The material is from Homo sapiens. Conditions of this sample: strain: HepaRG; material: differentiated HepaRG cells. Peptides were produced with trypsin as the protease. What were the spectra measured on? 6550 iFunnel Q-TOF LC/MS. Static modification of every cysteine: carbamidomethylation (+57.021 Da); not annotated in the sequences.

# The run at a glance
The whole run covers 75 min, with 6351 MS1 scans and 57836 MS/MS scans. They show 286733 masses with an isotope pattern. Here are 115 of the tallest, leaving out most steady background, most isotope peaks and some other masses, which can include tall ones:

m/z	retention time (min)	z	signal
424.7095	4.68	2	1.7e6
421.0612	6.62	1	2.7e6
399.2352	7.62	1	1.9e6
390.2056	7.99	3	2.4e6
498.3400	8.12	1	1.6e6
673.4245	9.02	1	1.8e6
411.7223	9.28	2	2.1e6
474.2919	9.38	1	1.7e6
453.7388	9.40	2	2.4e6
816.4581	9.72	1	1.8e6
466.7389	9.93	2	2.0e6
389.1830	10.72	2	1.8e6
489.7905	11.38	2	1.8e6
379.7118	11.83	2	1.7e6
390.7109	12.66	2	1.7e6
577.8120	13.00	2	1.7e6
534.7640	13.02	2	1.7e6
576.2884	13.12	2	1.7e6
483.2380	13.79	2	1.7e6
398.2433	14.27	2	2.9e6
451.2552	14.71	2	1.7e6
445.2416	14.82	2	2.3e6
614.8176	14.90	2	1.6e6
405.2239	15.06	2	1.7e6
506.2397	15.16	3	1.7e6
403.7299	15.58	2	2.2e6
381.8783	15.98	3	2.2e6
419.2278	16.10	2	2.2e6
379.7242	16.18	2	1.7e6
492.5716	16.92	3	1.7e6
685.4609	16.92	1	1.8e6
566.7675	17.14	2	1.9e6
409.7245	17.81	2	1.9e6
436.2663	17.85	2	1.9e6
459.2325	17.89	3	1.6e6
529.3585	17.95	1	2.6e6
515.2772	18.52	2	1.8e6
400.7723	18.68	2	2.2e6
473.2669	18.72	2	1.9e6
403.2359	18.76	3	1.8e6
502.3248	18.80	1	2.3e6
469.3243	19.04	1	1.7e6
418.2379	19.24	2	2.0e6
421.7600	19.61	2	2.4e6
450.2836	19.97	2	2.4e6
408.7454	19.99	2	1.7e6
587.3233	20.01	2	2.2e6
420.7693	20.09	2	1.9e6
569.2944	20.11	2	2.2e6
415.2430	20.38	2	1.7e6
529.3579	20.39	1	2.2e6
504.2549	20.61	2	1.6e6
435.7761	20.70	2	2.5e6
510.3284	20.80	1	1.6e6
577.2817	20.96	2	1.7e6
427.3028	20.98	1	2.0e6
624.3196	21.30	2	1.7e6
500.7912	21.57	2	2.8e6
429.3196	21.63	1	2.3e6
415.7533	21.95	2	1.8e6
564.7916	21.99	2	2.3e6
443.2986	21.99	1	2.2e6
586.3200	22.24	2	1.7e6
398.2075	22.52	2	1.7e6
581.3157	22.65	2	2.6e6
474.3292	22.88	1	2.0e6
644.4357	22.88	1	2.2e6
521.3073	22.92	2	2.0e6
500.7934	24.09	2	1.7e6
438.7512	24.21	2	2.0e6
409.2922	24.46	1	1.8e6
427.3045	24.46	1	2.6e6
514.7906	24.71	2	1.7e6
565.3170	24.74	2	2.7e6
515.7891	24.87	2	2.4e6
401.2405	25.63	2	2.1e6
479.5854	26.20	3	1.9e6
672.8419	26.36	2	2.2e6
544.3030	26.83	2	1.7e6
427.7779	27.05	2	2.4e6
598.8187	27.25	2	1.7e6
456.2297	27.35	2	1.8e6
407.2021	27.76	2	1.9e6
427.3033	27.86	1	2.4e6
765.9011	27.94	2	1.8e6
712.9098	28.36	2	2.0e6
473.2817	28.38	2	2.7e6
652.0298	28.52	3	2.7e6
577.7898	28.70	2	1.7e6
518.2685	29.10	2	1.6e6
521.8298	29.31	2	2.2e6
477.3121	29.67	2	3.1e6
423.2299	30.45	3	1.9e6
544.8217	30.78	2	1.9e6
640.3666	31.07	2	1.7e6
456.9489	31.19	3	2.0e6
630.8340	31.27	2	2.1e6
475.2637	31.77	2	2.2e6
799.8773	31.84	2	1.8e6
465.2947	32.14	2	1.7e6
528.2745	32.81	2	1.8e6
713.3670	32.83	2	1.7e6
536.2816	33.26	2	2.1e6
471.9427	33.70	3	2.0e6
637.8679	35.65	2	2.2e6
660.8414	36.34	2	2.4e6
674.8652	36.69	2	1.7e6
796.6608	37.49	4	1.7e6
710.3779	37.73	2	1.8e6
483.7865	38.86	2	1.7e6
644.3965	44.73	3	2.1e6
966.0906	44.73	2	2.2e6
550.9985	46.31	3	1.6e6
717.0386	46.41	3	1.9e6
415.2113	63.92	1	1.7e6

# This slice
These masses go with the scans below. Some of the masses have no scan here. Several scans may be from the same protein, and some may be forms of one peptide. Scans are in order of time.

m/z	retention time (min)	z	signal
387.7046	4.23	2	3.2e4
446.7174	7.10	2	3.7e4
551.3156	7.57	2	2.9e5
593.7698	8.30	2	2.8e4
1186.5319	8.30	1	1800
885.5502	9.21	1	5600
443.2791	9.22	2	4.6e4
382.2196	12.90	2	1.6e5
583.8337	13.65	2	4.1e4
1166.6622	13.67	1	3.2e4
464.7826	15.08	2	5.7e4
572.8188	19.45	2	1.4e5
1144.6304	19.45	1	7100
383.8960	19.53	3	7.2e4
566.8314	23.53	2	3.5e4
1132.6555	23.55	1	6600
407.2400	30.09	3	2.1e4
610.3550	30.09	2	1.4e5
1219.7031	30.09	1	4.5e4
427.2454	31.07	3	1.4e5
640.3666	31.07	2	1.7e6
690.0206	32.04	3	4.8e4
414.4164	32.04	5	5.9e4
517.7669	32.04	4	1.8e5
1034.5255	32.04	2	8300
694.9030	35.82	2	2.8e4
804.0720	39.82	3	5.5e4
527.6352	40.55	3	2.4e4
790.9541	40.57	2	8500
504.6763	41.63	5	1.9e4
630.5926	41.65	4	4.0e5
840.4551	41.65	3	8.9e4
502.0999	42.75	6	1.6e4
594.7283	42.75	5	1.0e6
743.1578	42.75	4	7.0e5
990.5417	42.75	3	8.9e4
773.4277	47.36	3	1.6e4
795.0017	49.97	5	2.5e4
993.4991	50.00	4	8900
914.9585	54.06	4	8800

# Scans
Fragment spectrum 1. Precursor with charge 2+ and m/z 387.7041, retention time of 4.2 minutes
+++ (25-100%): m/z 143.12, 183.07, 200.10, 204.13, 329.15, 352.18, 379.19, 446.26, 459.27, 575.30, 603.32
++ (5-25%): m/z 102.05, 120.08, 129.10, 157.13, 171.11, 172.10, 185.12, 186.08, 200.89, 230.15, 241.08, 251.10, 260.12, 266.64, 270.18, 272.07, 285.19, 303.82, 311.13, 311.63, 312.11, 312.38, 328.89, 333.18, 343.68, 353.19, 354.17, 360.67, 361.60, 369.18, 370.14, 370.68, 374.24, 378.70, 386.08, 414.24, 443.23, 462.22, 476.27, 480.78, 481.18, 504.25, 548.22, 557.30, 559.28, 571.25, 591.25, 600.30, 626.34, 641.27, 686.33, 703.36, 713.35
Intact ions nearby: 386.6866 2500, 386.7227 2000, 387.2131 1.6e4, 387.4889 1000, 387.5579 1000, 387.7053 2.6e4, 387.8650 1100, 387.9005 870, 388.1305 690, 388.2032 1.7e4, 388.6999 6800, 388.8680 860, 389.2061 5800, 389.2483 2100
Annotation: y5 = 575.30, b2 = 200.10, b2-NH3 = 183.07, p-NH3^2 = 379.19, y2 = 204.13, y6^2 = 352.18, b3 = 329.15, y4 = 446.26, y3 = 333.18, imm. E = 102.05, y6-NH3 = 686.33, y5-H2O = 557.30, b3-H2O = 311.13, y6 = 703.36
ID: AQELEGK
Est. probability: 95%
Protein: Apolipoprotein L2 (APOL2, Q9BQE5)

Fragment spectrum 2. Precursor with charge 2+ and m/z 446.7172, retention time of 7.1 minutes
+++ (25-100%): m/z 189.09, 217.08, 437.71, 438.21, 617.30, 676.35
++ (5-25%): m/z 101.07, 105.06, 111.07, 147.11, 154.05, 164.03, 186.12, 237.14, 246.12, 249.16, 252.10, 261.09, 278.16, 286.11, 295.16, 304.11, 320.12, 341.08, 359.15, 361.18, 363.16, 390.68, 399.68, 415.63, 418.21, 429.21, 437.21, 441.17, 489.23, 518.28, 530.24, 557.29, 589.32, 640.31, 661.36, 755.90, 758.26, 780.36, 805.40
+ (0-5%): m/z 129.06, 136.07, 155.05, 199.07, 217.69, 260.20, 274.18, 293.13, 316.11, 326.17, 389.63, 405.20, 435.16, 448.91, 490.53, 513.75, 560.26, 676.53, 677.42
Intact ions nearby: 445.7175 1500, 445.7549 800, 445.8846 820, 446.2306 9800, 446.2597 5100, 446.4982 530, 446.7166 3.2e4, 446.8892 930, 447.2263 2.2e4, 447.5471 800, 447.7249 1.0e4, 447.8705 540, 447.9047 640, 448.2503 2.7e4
Annotation: y6 = 676.35, b2 = 217.08, a2 = 189.09, p-H2O^2 = 437.71, b3 = 304.11, y5^2 = 295.16, y5 = 589.32, y4 = 518.28, y7 = 805.40, b3-H2O = 286.11, b2-H2O = 199.07, y2 = 260.20
ID: SESAEELK
Est. probability: 99%
Protein: Apolipoprotein L2 (APOL2, Q9BQE5)

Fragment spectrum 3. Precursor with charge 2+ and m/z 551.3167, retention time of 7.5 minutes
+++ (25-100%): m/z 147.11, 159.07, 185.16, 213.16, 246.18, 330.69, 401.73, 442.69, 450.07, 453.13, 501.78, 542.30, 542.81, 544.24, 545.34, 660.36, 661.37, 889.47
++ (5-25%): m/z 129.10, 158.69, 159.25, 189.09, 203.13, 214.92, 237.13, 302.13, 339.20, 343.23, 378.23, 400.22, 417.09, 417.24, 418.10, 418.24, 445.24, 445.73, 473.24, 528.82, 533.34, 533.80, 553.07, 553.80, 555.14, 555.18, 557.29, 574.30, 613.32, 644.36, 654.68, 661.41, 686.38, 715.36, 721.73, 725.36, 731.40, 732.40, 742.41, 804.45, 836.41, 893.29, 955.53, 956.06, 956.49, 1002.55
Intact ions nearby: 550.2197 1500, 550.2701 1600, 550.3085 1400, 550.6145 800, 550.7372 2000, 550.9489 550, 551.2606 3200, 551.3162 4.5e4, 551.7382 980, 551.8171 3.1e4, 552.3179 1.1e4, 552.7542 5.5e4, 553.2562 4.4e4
Annotation: b2 = 213.16, p-NH3^2 = 542.81, y10^2 = 501.78, a2 = 185.16, y9 = 889.47, y6^2 = 330.69, y2 = 246.18, y5 = 545.34, y1 = 147.11, y8^2 = 401.73, internal SA = 159.07, p-H2O^2 = 542.30, y6 = 660.36, y1-H2O = 129.10, y9^2 = 445.24, y10 = 1002.55, y7 = 731.40, b8 = 742.41, b6 = 557.29, y4-NH3 = 400.22, y4 = 417.24, b10 = 955.53
ID: VLSAADKGNVK
Est. probability: 99%
Protein: Hemoglobin subunit alpha (HBA, P01966, Bos taurus) (or a close relative), a common contaminant

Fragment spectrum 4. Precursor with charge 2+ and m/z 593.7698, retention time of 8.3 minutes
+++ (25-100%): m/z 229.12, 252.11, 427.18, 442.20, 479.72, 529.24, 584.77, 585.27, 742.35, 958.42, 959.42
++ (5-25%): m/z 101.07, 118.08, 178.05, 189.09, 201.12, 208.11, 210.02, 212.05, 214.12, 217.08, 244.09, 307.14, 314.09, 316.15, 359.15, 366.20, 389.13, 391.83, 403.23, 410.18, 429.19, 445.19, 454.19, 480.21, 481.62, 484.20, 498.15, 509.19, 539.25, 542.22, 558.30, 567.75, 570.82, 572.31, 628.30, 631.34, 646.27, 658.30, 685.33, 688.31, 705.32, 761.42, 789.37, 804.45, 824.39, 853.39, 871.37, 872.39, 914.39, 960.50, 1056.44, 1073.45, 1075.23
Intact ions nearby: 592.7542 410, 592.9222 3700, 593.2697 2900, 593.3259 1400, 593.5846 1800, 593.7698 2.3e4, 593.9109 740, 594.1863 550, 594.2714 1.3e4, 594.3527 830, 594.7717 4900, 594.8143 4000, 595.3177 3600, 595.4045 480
Annotation: b2 = 229.12, y4 = 442.20, y8 = 742.35, y5 = 529.24, p-NH3^2 = 585.27, y10^2 = 479.72, y10 iso1 = 959.42, p-H2O^2 = 584.77, y10 = 958.42, internal NH = 252.11, b4-H2O = 427.18, y11 = 1073.45, internal GGV = 214.12, y6 = 628.30, internal SE-CO = 189.09, a2 = 201.12, internal SE = 217.08, b4 = 445.19, b5-H2O = 484.20, internal SANH = 410.18, y9 = 871.37, b7 = 658.30, internal DSEG = 389.13, y7 = 685.33, y9-H2O = 853.39, b3 = 316.15, internal EGG = 244.09, y11-NH3 = 1056.44
ID: IDSEGGVSANHT
Est. probability: 99%
Protein: Peroxisomal multifunctional enzyme type 2 (HSD17B4, P51659)

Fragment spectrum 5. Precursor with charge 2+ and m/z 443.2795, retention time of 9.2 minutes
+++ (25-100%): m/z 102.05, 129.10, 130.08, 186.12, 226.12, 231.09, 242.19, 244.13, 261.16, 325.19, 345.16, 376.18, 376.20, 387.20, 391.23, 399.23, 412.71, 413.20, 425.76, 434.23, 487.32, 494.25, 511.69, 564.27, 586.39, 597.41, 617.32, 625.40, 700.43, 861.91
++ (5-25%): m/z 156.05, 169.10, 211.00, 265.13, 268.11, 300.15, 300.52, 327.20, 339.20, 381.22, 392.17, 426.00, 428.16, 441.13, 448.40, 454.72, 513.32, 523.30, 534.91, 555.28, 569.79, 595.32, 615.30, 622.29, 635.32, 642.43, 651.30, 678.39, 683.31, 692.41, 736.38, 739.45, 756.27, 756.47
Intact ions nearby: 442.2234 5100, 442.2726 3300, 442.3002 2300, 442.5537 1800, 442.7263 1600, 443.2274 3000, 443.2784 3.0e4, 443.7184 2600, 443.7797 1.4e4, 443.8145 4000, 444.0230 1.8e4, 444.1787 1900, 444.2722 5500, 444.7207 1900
Annotation: y1-H2O = 129.10, y6 = 700.43, b2 = 186.12, b4 = 399.23, y2-NH3 = 244.13, b6 = 625.40, y2 = 261.16, y4 = 487.32, y5 = 586.39, a6 = 597.41, b7 = 739.45, b2-NH3 = 169.10, b4-H2O = 381.22
ID: GKNVLINK
Est. probability: 99%
Protein: Calreticulin (CALR, P27797)

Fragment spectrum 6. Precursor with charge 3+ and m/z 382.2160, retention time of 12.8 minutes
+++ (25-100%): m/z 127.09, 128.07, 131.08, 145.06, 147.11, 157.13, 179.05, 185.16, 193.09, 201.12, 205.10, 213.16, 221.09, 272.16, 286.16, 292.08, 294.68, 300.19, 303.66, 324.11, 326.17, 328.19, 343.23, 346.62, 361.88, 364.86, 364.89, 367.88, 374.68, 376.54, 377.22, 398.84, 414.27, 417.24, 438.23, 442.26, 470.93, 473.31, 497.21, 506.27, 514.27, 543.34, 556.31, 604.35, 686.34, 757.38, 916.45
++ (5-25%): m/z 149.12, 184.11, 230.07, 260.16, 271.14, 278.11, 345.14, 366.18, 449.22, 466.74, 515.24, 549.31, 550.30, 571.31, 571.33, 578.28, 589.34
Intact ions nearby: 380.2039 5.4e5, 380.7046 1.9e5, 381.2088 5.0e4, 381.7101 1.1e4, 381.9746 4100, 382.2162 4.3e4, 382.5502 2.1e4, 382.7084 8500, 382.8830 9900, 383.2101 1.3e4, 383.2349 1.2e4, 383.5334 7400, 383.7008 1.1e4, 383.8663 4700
Relative to scan 3, the neutral mass is about 43.01 Da heavier. Recurring here: that scan's b2, y1 and y4. Moved by the same mass, divided by the ion's charge: scan 3's y9^2 to 466.74.
Annotation: y4 = 417.24, b2 = 213.16, y5^2 = 294.68, y1 = 147.11, y7-NH3 = 757.38, internal LSA = 272.16, p-NH3^3 = 376.54, y10-H2O^2 = 514.27, a2 = 185.16, b3 = 300.19, y6-NH3 = 686.34, y5-NH3^2 = 286.16, a5 = 414.27, b5 = 442.26, internal SAAD = 345.14, y9^2 = 466.74, y5-NH3 = 571.31, internal GNV = 271.14
ID: VLSAADK[Carbamyl]GNVK
Est. probability: 85%
Protein: Hemoglobin subunit alpha (HBA, P01966, Bos taurus) (or a close relative), a common contaminant

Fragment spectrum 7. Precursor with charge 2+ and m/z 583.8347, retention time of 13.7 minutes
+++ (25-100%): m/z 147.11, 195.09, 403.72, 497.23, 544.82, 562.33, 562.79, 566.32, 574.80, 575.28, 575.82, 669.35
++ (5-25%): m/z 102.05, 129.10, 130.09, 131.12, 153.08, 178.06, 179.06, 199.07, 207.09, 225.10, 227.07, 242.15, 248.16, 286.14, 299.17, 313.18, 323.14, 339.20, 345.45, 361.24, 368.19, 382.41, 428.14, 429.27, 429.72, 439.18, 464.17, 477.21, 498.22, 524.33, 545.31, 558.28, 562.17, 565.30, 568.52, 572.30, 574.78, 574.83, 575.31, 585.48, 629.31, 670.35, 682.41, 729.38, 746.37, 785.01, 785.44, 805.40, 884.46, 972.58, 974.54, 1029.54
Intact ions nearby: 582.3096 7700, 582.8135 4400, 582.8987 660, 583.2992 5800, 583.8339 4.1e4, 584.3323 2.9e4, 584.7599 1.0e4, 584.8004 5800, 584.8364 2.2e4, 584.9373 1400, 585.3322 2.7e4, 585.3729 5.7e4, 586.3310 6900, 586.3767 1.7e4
Annotation: b2 = 195.09, y1 = 147.11, b9^2 = 403.72, y3 = 361.24, y10 = 972.58, y1-NH3 = 130.09, internal VAA = 242.15, internal VAAA = 313.18, p-H2O^2 = 574.83, b5-NH3 = 477.21, b4 = 323.14, b6-H2O = 575.31, y2 = 248.16, b8^2 = 368.19, y1-H2O = 129.10
ID: GHGAK[Carbamyl]VAAALTK
Est. probability: 90%
Protein: Hemoglobin subunit alpha (HBA, P01966, Bos taurus) (or a close relative), a common contaminant

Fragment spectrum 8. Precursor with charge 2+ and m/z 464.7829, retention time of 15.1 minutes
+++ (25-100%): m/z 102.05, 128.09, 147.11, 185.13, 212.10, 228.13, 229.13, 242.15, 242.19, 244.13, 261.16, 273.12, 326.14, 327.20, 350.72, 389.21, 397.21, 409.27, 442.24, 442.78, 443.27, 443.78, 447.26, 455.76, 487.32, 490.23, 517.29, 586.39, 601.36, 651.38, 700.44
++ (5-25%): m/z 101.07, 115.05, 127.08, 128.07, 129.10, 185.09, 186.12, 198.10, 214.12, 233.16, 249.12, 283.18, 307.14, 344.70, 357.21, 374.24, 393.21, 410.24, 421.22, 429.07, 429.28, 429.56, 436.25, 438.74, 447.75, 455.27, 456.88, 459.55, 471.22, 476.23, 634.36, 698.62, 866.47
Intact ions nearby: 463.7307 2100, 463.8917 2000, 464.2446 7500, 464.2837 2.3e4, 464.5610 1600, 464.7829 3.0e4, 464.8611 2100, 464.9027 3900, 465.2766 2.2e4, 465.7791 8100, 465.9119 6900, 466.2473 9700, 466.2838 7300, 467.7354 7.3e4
Against scan 5, this peptide measures about 43.01 Da heavier. Shared peaks include that scan's y2, y4, y5 and y6. Moved by the same mass: that scan's b2 to 229.13, b4 to 442.24.
Annotation: y6 = 700.44, b2 = 229.13, internal NVL = 327.20, y6^2 = 350.72, y2 = 261.16, b2-NH3 = 212.10, b3-NH3 = 326.14, y4 = 487.32, y2-NH3 = 244.13, b6-NH3 = 651.38, y1 = 147.11, y5 = 586.39, b4 = 442.24, y3-NH3 = 357.21, y3 = 374.24
ID: GK[Carbamyl]NVLINK
Est. probability: 70%
Alternative assignments: [Carbamyl]-GKNVLINK, probability 15%
Protein: Calreticulin (CALR, P27797)

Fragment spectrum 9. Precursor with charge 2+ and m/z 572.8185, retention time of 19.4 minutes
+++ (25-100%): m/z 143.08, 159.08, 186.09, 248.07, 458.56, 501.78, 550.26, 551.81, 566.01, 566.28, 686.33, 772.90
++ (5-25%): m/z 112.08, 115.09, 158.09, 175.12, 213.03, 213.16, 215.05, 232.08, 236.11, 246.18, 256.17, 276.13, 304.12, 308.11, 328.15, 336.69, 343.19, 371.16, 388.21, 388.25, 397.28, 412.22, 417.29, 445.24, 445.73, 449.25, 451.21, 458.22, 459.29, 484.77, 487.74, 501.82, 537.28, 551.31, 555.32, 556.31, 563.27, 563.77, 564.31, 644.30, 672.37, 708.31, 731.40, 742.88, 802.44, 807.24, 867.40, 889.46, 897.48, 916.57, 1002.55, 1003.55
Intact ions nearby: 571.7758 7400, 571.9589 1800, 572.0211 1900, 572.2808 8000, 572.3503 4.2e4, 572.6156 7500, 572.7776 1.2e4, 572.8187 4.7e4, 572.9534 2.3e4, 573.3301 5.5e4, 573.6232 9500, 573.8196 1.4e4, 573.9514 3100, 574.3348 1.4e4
Compared with scan 3, this peptide measures about 43.00 Da heavier. The peaks in common include scan 3's y2, y7, y9, y9^2, y10 and y10^2. Shifted by that mass: that scan's b2 to 256.17.
Annotation: b1 = 143.08, y10^2 = 501.78, y7 = 731.40, b3 = 343.19, a1 = 115.09, b2 = 256.17, y8 = 802.44, y9^2 = 445.24, y2 = 246.18, y9 = 889.46, p-NH3^2 = 564.31, y10 = 1002.55
ID: [Carbamyl]-VLSAADKGNVK
Est. probability: 90%
Protein: Hemoglobin subunit alpha (HBA, P01966, Bos taurus) (or a close relative), a common contaminant

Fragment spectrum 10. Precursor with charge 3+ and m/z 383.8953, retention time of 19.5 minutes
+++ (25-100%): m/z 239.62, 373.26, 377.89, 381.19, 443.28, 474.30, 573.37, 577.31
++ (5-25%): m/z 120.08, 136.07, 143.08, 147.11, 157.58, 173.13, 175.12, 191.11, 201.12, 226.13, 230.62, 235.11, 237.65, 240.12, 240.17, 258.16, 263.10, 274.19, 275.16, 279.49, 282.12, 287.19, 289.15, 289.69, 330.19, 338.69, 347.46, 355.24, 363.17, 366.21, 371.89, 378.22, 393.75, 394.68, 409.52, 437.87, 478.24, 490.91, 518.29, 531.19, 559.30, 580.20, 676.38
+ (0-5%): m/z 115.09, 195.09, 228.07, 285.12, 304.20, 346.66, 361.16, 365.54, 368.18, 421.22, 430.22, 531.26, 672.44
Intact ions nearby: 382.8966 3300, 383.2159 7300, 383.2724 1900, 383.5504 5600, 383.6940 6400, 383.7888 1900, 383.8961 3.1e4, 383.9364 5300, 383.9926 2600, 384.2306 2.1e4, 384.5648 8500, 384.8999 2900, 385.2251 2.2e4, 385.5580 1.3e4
Annotation: no assignments
ID: unidentified

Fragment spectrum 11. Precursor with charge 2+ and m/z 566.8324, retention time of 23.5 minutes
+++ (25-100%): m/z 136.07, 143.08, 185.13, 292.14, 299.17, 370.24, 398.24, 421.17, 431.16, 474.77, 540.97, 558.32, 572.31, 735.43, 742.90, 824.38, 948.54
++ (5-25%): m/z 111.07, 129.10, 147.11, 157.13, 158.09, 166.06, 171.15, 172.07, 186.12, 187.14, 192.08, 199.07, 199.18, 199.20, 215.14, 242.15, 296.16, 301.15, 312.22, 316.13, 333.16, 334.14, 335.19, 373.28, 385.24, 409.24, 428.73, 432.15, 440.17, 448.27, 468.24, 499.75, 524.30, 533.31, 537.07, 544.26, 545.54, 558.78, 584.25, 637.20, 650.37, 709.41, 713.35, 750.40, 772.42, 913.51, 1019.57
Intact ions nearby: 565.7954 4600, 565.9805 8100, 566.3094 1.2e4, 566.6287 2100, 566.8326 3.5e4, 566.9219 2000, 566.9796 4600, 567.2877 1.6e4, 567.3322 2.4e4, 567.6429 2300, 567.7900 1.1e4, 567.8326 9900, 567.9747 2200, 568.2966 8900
Annotation: y7 = 735.43, b4 = 398.24, y9 = 948.54, y9^2 = 474.77, b2 = 185.13, b3 = 299.17, p-NH3^2 = 558.32, a4 = 370.24, y3 = 335.19, b5-NH3 = 468.24, a2 = 157.13, y4 = 448.27, y1 = 147.11, y10 = 1019.57, y8-NH3^2 = 409.24
ID: LANVSTVLTSK
Est. probability: 99%
Protein: Hemoglobin subunit alpha (HBA, P01966, Bos taurus) (or a close relative), a common contaminant

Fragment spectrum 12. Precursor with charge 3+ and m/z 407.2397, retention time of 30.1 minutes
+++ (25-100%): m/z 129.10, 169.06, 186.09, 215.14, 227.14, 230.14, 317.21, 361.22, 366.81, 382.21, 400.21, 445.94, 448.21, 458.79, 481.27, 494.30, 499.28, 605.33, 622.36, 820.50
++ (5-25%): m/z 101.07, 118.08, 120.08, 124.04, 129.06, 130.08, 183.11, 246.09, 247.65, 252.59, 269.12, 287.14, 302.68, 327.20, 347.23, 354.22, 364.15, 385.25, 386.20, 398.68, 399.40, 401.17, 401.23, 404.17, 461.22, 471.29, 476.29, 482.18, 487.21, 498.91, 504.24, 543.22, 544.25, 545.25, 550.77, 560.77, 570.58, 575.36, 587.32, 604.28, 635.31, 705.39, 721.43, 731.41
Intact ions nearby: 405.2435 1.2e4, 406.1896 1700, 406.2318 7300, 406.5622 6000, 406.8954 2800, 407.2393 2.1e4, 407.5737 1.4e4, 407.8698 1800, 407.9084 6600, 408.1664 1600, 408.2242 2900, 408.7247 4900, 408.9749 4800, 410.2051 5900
Annotation: y4 = 494.30, y5 = 622.36, b5 = 499.28, internal TL = 215.14, b5-H2O = 481.27, b2 = 186.09, y6^2 = 361.22, b2-NH3 = 169.06, b4-H2O = 382.21, y5-NH3 = 605.33, y8-NH3^2 = 458.79, y7 = 820.50, b4 = 400.21, imm. F = 120.08, y4^2 = 247.65, y6 = 721.43, b3-H2O = 269.12, a5 = 471.29, y3 = 347.23, y1-NH3 = 130.08, p-H2O^3 = 401.23, y5-H2O^2 = 302.68, y4-H2O = 476.29, b3 = 287.14
ID: GQTLVVQFTVK
Est. probability: 99%
Protein: Calreticulin (CALR, P27797)

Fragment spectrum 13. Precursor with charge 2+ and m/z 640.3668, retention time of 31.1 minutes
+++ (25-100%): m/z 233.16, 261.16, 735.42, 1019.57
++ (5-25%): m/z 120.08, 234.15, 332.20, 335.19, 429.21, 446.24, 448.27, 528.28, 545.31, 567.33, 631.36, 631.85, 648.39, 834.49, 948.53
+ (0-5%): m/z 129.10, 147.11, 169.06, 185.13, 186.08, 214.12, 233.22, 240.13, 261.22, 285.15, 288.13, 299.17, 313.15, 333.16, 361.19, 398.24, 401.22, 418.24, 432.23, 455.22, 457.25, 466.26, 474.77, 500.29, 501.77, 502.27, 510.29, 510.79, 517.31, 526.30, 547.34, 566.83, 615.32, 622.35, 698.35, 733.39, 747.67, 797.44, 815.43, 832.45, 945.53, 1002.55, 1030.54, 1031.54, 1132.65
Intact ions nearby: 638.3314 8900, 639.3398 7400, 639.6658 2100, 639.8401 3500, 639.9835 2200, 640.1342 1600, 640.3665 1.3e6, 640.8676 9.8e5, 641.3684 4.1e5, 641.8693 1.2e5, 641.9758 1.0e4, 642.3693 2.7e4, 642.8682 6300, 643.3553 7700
Compared with scan 11, this peptide measures about 147.07 Da heavier. Shared peaks include that scan's y1, y3, y4, y7, y9, y9^2 and y10. Moved by the same mass: that scan's b2 to 332.20 (b3 here), b3 to 446.24 (b4 here), b4 to 545.31 (b5 here).
Annotation: a2 = 233.16, b2 = 261.16, y10 = 1019.57, y7 = 735.42, y9 = 948.53, imm. F = 120.08, b3 = 332.20, y8 = 834.49, y3 = 335.19, b5 = 545.31, y4 = 448.27, b5-NH3 = 528.28, y2 = 234.15, b4 = 446.24, p-NH3^2 = 631.85, y6 = 648.39, b4-NH3 = 429.21, p-H2O^2 = 631.36, a5 = 517.31, y5 = 547.34, internal AN = 186.08, y1 = 147.11, y11 = 1132.65, y10-NH3 = 1002.55, y9^2 = 474.77, internal ANV = 285.15, y11^2 = 566.83, internal LANV = 398.24, internal LA = 185.13, b8 = 832.45, a4 = 418.24, internal LAN = 299.17, b6-NH3 = 615.32, y10^2 = 510.29, internal NV = 214.12, b8-NH3 = 815.43, y1-H2O = 129.10, y10-NH3^2 = 501.77, b7 = 733.39
ID: FLANVSTVLTSK
Est. probability: 99%
Protein: Hemoglobin subunit alpha (HBA, P01966, Bos taurus) (or a close relative), a common contaminant

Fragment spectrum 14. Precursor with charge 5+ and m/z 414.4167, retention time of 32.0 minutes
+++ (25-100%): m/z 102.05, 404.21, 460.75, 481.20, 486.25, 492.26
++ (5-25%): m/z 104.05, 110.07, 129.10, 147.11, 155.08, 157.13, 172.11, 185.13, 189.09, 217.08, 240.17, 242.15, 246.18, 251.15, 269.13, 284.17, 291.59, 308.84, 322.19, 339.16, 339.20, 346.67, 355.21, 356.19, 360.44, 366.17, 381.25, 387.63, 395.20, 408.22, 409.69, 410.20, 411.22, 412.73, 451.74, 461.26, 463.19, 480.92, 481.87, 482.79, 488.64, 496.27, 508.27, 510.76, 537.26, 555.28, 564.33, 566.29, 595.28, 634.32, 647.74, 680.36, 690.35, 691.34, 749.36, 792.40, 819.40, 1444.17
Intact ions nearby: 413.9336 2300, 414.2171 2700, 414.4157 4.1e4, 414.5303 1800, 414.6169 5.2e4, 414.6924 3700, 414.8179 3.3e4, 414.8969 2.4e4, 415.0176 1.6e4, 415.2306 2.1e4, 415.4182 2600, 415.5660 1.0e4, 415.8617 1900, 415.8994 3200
Annotation: b4 = 481.20, y4 = 492.26, y7^2 = 404.21, imm. E = 102.05, y8^2 = 460.75, y7-H2O^2 = 395.20, imm. H = 110.07, internal PGALSE = 555.28, y1-H2O = 129.10, b2 = 251.15, b8 = 819.40, internal LPGA = 339.20, y8-H2O^2 = 451.74, y2 = 284.17, internal GAL = 242.15, internal AL-CO = 157.13, internal AL = 185.13, b4-H2O = 463.19, internal PG = 155.08, b8^2 = 410.20, b6 = 691.34, b3 = 366.17, y3 = 355.21
ID: HLDDLPGALSELSDLHAHK
Est. probability: 99%
Protein: Hemoglobin subunit alpha (HBA, P01966, Bos taurus) (or a close relative), a common contaminant

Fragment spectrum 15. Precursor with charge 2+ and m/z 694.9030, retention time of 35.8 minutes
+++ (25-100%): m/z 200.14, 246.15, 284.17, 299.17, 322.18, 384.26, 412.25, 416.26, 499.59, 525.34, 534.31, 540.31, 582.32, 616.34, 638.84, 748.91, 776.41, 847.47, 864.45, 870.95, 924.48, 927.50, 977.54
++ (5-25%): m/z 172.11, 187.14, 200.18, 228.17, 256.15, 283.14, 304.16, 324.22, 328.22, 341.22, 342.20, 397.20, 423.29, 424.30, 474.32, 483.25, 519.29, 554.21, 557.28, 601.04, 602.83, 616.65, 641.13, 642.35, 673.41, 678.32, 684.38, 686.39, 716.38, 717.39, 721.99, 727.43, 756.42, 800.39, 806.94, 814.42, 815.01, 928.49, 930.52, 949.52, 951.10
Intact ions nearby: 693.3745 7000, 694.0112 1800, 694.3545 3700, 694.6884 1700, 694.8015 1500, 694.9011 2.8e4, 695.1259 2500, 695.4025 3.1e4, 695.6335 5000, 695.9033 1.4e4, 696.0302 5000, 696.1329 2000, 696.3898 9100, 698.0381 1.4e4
Annotation: y8 = 977.54, a4 = 384.26, y7 = 864.45, b3 = 299.17, y2 = 246.15, b5 = 525.34, y5 = 616.34, b4 = 412.25, y6 = 717.39, internal NIL = 341.22, p-NH3^2 = 686.39, b7-NH3 = 756.42
ID: LANILFTQELAR
Est. probability: 90%
Protein: Retinol dehydrogenase 11 (RDH11, Q8TC12)

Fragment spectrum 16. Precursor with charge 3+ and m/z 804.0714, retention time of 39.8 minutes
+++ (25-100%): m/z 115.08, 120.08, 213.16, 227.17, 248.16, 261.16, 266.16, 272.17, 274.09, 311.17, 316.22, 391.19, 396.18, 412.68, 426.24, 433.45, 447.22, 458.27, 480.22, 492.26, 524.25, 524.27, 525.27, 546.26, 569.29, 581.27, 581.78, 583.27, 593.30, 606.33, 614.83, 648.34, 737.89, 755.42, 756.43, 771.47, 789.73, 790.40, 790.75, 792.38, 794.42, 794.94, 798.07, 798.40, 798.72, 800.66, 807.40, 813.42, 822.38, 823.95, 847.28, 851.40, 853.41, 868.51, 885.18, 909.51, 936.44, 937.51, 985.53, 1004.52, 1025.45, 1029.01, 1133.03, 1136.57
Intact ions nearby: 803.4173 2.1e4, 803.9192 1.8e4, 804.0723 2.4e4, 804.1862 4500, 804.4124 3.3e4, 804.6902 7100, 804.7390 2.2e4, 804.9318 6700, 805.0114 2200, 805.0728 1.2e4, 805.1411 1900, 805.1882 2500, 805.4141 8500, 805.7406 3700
Annotation: y7 = 807.40, b8 = 936.44, p-NH3^3 = 798.40, y15^2 = 794.42, y7-NH3 = 790.40, b11^2 = 581.27, y10 = 1136.57, b4 = 480.22, y14^2 = 737.89, p-H2O^3 = 798.07, y4 = 492.26, b5 = 593.30, y9^2 = 525.27, y2-H2O = 266.16
ID: [Carbamyl]-AVEHLDDLPGALSELSDLHAHK
Est. probability: 35%
Protein: Hemoglobin subunit alpha (HBA, P01966, Bos taurus) (or a close relative), a common contaminant, if the peptide is right

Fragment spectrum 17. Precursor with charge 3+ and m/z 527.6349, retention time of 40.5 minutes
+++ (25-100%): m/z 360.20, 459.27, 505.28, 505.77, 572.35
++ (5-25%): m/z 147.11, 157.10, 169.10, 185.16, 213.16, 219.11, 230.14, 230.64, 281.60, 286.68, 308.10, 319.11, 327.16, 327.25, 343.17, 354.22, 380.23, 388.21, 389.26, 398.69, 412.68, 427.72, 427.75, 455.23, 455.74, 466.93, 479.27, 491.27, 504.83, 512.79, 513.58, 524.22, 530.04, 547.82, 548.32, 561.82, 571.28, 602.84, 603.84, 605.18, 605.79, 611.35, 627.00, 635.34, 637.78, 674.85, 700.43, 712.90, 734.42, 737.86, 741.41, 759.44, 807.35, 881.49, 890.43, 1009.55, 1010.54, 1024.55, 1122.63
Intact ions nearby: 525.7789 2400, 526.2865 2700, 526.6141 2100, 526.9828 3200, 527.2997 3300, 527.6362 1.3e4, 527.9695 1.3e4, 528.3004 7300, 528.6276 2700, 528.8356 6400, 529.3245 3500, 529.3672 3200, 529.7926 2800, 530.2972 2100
Annotation: y4 = 360.20, y5 = 459.27, y6 = 572.35, b9^2 = 505.28, b10 = 1122.63, b10^2 = 561.82, b9 = 1009.55, internal LV = 213.16, b8 = 881.49, b7 = 734.42, b2 = 157.10, y6^2 = 286.68, b6 = 635.34, internal LV-CO = 185.16, y14^2 = 741.41, y4-NH3 = 343.17, y5^2 = 230.14, y13^2 = 712.90, b11-NH3^2 = 602.84, b11^2 = 611.35
ID: VGLIHDVFQLVGAGR
Est. probability: 99%
Protein: Endoplasmic reticulum aminopeptidase 2 (ERAP2, Q6P179)

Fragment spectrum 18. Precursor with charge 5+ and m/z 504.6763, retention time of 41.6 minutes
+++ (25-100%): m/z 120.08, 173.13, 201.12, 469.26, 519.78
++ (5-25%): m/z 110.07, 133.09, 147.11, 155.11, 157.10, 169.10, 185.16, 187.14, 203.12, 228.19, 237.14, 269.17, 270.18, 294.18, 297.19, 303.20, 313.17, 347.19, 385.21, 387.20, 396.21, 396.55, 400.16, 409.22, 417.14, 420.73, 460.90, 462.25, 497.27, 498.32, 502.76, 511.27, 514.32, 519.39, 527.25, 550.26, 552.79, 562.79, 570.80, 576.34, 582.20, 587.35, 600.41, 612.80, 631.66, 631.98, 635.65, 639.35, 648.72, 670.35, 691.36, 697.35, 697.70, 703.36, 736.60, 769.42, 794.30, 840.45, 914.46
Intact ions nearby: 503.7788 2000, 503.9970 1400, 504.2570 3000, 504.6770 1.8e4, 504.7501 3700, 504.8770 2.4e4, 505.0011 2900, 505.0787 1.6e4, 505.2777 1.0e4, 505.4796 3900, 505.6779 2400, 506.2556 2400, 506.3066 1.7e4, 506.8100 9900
Annotation: y9^2 = 469.26, a2 = 173.13, b2 = 201.12, imm. F = 120.08, y10^2 = 519.78, internal PA = 169.10, y18^3 = 631.66, y7^2 = 385.21, y9^3 = 313.17, y7 = 769.42, y6 = 670.35, y8^2 = 420.73, y8 = 840.45, y1 = 147.11, b5 = 514.32, y10-NH3^2 = 511.27, internal LASH = 409.22, y4 = 462.25, internal VH = 237.14, imm. H = 110.07
ID: SLLVTLASHLPSDFTPAVHASLDK
Est. probability: 90%
Protein: Hemoglobin subunit alpha (HBA, P01966, Bos taurus) (or a close relative), a common contaminant

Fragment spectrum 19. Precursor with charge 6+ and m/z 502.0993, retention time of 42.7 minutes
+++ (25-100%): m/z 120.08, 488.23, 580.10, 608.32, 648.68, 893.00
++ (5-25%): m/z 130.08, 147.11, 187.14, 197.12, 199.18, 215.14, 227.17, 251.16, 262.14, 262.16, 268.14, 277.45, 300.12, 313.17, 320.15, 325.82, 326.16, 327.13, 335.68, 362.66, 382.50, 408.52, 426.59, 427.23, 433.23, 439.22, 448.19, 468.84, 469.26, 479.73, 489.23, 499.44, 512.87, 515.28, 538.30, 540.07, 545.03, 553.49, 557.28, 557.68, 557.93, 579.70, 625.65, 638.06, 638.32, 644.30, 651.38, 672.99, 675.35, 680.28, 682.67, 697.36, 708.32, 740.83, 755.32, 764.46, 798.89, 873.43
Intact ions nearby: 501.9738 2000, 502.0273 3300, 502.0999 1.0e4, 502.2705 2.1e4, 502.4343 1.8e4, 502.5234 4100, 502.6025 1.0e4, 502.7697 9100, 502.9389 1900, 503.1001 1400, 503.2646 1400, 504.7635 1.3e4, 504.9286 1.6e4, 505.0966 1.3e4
Annotation: imm. F = 120.08, b17^3 = 608.32, a2 = 199.18, y18^3 = 644.30, y9^2 = 469.26, b5 = 538.30, y2 = 262.14, b2 = 227.17, b6 = 651.38, y6^2 = 335.68, y1-NH3 = 130.08, y5-H2O = 515.28, y1 = 147.11, y9^3 = 313.17, b7 = 764.46
ID: LLSHSLLVTLASHLPSDFTPAVHASLDK with a calcium ion in place of two protons (+37.947 Da) (unlocalised)
Est. probability: 40%
Protein: Hemoglobin subunit alpha (HBA, P01966, Bos taurus) (or a close relative), a common contaminant, if the peptide is right

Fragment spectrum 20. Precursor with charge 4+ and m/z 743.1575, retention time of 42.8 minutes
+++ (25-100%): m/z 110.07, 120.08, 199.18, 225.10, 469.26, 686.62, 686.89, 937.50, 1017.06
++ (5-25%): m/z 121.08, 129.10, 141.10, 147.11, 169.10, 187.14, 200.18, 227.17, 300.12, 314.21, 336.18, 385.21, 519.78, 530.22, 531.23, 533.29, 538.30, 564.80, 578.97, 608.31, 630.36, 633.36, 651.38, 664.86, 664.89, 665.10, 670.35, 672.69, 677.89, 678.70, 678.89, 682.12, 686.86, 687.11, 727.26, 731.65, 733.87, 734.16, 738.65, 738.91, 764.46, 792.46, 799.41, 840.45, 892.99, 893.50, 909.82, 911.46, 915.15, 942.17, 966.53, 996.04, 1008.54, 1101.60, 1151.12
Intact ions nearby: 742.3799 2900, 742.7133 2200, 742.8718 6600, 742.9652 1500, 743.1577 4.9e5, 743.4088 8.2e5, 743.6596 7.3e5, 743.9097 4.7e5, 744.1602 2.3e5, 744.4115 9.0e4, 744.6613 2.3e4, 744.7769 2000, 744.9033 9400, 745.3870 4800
Compared with scan 18, this peptide measures about 450.26 Da heavier. Shared peaks include that scan's y1, y6, y7^2, y8, y9^2 and y10^2. Moved by the same mass: that scan's b2 to 651.38 (b6 here).
Annotation: y9^2 = 469.26, y9 = 937.50, imm. H = 110.07, imm. F = 120.08, b13^2 = 686.89, a2 = 199.18, b19^2 = 1017.06, internal SH = 225.10, y6 = 670.35, p-H2O^4 = 738.65, p-NH3^4 = 738.91, b17^2 iso1 = 893.50, y1 = 147.11, y5 = 533.29, b2 = 227.17, y7^2 = 385.21, y1-H2O = 129.10, internal PA-CO = 141.10, b18^2 = 966.53, b17^2 = 892.99, b7 = 764.46, b5 = 538.30, internal PSD = 300.12, internal PA = 169.10, y16^3 = 578.97, b6-H2O = 633.36, y8 = 840.45, y14-H2O^2 = 733.87, b3 = 314.21, y10^2 = 519.78, y17^2 = 911.46, y22-H2O^2 = 1151.12, b13-H2O^2 = 677.89, b6 = 651.38, y15^2 = 799.41, y26^3 = 915.15
ID: LLSHSLLVTLASHLPSDFTPAVHASLDK
Est. probability: 99%
Protein: Hemoglobin subunit alpha (HBA, P01966, Bos taurus) (or a close relative), a common contaminant

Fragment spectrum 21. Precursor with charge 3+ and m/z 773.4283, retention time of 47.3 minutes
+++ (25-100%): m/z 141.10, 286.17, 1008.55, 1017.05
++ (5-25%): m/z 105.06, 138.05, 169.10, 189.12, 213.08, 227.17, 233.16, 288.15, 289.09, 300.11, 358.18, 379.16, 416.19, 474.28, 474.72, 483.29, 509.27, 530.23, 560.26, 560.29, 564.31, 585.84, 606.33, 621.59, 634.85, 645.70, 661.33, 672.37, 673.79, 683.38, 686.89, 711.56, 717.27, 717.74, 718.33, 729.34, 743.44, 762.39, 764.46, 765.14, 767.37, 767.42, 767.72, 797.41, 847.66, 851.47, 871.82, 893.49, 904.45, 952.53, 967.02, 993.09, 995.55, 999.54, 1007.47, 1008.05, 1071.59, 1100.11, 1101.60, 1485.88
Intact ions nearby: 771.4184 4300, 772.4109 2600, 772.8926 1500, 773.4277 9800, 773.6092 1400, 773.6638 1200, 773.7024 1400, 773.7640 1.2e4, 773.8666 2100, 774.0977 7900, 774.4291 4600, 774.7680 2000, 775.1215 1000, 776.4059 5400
Compared with scan 20, the neutral mass is about 651.34 Da lighter. Shared peaks include scan 20's b2, b7, b13^2 and b19^2. Moved by the same mass: that scan's y8 to 189.12 (y2 here), y9 to 286.17 (y3 here).
Annotation: y3 = 286.17, b19^2 = 1017.05, b19-H2O^2 iso1 = 1008.55, b19-H2O^2 = 1008.05, p-H2O^3 = 767.42, y2 = 189.12, b7 = 764.46, y7-H2O = 718.33, b14^2 = 743.44, b13^2 = 686.89, b14 = 1485.88, b2 = 227.17
ID: LLSHSLLVTLASHLPSDFTPAV
Est. probability: 75%
Protein: Hemoglobin subunit alpha (HBA, P01966, Bos taurus) (or a close relative), a common contaminant, if the peptide is right

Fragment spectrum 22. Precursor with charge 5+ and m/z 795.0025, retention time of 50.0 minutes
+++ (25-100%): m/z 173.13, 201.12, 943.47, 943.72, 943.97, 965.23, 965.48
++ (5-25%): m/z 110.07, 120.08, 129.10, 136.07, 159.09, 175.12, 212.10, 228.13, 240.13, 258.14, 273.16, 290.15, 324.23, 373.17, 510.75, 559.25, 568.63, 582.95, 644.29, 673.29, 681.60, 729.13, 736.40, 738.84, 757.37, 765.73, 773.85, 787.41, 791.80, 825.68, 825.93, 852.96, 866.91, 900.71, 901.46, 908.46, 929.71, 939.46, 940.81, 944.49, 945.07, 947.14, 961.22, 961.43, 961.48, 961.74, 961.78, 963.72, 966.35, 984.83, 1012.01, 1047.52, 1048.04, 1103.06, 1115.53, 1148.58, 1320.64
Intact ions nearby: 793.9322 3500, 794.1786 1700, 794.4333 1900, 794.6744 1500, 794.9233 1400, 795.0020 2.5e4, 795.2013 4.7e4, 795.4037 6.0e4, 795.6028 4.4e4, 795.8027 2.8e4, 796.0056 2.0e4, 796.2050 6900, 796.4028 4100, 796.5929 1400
Annotation: a2 = 173.13, b2 = 201.12, b4 = 373.17, imm. F = 120.08, y10 = 1115.53, imm. W = 159.09, imm. H = 110.07, b3-H2O = 240.13, y25^3 = 908.46, y18^2 = 1012.01, b17^2 = 939.46, b3 = 258.14, b9^2 = 510.75, y19^2 = 1047.52, b5 = 559.25, y16-NH3^2 = 901.46, b6 = 673.29, internal PIL = 324.23, y20^3 = 736.40, y1 = 175.12
ID: LSGDWNPLHIDPNFASLAGFDKPILHGLCTFGFSAR
Est. probability: 90%
Protein: Peroxisomal multifunctional enzyme type 2 (HSD17B4, P51659)

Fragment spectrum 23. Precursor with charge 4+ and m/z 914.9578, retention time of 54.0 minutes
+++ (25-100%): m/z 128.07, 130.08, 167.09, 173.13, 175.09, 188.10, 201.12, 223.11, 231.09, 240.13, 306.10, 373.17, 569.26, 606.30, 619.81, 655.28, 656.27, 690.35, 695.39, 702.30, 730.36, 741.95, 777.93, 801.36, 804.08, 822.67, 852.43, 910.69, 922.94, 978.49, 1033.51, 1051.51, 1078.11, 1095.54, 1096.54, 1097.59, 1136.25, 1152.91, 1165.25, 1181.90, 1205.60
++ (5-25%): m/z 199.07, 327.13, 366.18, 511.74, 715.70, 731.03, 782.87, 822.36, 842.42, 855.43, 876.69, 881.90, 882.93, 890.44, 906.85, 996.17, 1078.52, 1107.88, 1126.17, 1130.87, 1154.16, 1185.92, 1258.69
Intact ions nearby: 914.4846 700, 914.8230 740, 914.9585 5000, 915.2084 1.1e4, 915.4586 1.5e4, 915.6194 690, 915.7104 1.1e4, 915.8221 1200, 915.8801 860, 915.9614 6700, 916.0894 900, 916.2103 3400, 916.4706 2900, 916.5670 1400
Relative to scan 22, the neutral mass is about 314.17 Da lighter. Shared peaks include scan 22's b2 and b4. Shifted by that mass, divided by the ion's charge: that scan's y10 to 801.36 (y7 here), y19^2 to 890.44 (y16^2 here).
Annotation: b2 = 201.12, y32^3 = 1181.90, p-NH3^4 = 910.69, y31^3 = 1152.91, b30^3 = 1096.54, a2 = 173.13, b13^2 = 730.36, y29^3 = 1095.54, b3-H2O = 240.13, y2 = 223.11, b6-H2O = 655.28, y7 = 801.36, y28^3 = 1033.51, y9 = 1051.51, b6-NH3 = 656.27, b4 = 373.17, b16^2 = 882.93, y16^2 = 890.44
ID: LSGDWNPLHIDPNFASLAGFDKPILHGLCTFGF
Est. probability: 90%
Protein: Peroxisomal multifunctional enzyme type 2 (HSD17B4, P51659)

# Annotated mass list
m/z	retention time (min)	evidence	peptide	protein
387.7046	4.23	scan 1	AQELEGK	APOL2
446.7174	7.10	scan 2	SESAEELK	APOL2
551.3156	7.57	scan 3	VLSAADKGNVK	HBA of Bos taurus (or a close relative), a contaminant
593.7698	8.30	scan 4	IDSEGGVSANHT	HSD17B4
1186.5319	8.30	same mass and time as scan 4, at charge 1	IDSEGGVSANHT	HSD17B4
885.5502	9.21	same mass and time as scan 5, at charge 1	GKNVLINK	CALR
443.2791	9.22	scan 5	GKNVLINK	CALR
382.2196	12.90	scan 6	VLSAADK[Carbamyl]GNVK	HBA of Bos taurus (or a close relative), a contaminant
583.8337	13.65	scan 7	GHGAK[Carbamyl]VAAALTK	HBA of Bos taurus (or a close relative), a contaminant
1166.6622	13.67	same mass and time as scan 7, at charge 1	GHGAK[Carbamyl]VAAALTK	HBA of Bos taurus (or a close relative), a contaminant
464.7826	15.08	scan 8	GK[Carbamyl]NVLINK (site uncertain)	CALR
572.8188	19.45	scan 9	[Carbamyl]-VLSAADKGNVK	HBA of Bos taurus (or a close relative), a contaminant
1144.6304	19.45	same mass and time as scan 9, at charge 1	[Carbamyl]-VLSAADKGNVK	HBA of Bos taurus (or a close relative), a contaminant
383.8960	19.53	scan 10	unknown	-
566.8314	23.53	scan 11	LANVSTVLTSK	HBA of Bos taurus (or a close relative), a contaminant
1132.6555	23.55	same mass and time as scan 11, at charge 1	LANVSTVLTSK	HBA of Bos taurus (or a close relative), a contaminant
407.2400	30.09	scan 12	GQTLVVQFTVK	CALR
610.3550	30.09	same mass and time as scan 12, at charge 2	GQTLVVQFTVK	CALR
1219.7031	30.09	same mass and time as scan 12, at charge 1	GQTLVVQFTVK	CALR
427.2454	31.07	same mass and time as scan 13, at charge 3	FLANVSTVLTSK	HBA of Bos taurus (or a close relative), a contaminant
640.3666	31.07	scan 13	FLANVSTVLTSK	HBA of Bos taurus (or a close relative), a contaminant
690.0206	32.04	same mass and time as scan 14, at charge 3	HLDDLPGALSELSDLHAHK	HBA of Bos taurus (or a close relative), a contaminant
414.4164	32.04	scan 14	HLDDLPGALSELSDLHAHK	HBA of Bos taurus (or a close relative), a contaminant
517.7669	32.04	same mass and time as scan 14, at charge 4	HLDDLPGALSELSDLHAHK	HBA of Bos taurus (or a close relative), a contaminant
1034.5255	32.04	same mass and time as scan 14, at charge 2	HLDDLPGALSELSDLHAHK	HBA of Bos taurus (or a close relative), a contaminant
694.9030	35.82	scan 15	LANILFTQELAR	RDH11
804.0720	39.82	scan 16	[Carbamyl]-AVEHLDDLPGALSELSDLHAHK (only a guess)	HBA of Bos taurus (or a close relative), a contaminant, if the peptide is right
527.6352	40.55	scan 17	VGLIHDVFQLVGAGR	ERAP2
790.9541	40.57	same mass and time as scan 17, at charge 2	VGLIHDVFQLVGAGR	ERAP2
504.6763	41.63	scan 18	SLLVTLASHLPSDFTPAVHASLDK	HBA of Bos taurus (or a close relative), a contaminant
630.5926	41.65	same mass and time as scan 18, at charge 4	SLLVTLASHLPSDFTPAVHASLDK	HBA of Bos taurus (or a close relative), a contaminant
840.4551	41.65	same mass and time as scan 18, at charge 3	SLLVTLASHLPSDFTPAVHASLDK	HBA of Bos taurus (or a close relative), a contaminant
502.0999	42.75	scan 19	LLSHSLLVTLASHLPSDFTPAVHASLDK with a calcium ion in place of two protons (+37.947 Da); the site is not settled (only a guess)	HBA of Bos taurus (or a close relative), a contaminant, if the peptide is right
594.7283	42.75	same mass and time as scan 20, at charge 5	LLSHSLLVTLASHLPSDFTPAVHASLDK	HBA of Bos taurus (or a close relative), a contaminant
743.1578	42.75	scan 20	LLSHSLLVTLASHLPSDFTPAVHASLDK	HBA of Bos taurus (or a close relative), a contaminant
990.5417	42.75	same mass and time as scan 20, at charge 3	LLSHSLLVTLASHLPSDFTPAVHASLDK	HBA of Bos taurus (or a close relative), a contaminant
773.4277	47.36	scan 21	LLSHSLLVTLASHLPSDFTPAV (uncertain)	HBA of Bos taurus (or a close relative), a contaminant, if the peptide is right
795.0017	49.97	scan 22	LSGDWNPLHIDPNFASLAGFDKPILHGLCTFGFSAR	HSD17B4
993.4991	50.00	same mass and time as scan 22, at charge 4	LSGDWNPLHIDPNFASLAGFDKPILHGLCTFGFSAR	HSD17B4
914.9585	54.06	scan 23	LSGDWNPLHIDPNFASLAGFDKPILHGLCTFGF	HSD17B4

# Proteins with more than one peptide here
- Scans 1 and 2: 2 peptides of Apolipoprotein L2 (APOL2, Q9BQE5). These scans cover residues 304-311 and 314-320 of its 337 residues.
- Scans 3, 6, 7, 9, 11, 13, 14, 18 and 20: 7 peptides of Hemoglobin subunit alpha (HBA, P01966, Bos taurus), a common contaminant. These scans cover residues 2-12, 58-69, 73-91 and 101-140 of its 142 residues. Scans 16, 19 and 21 may belong here too.
- Scans 4, 22 and 23: 3 peptides of Peroxisomal multifunctional enzyme type 2 (HSD17B4, P51659). These scans cover residues 302-313 and 507-542 of its 736 residues.
- Scans 5, 8 and 12: 2 peptides of Calreticulin (CALR, P27797). These scans cover residues 88-98 and 152-159 of its 417 residues.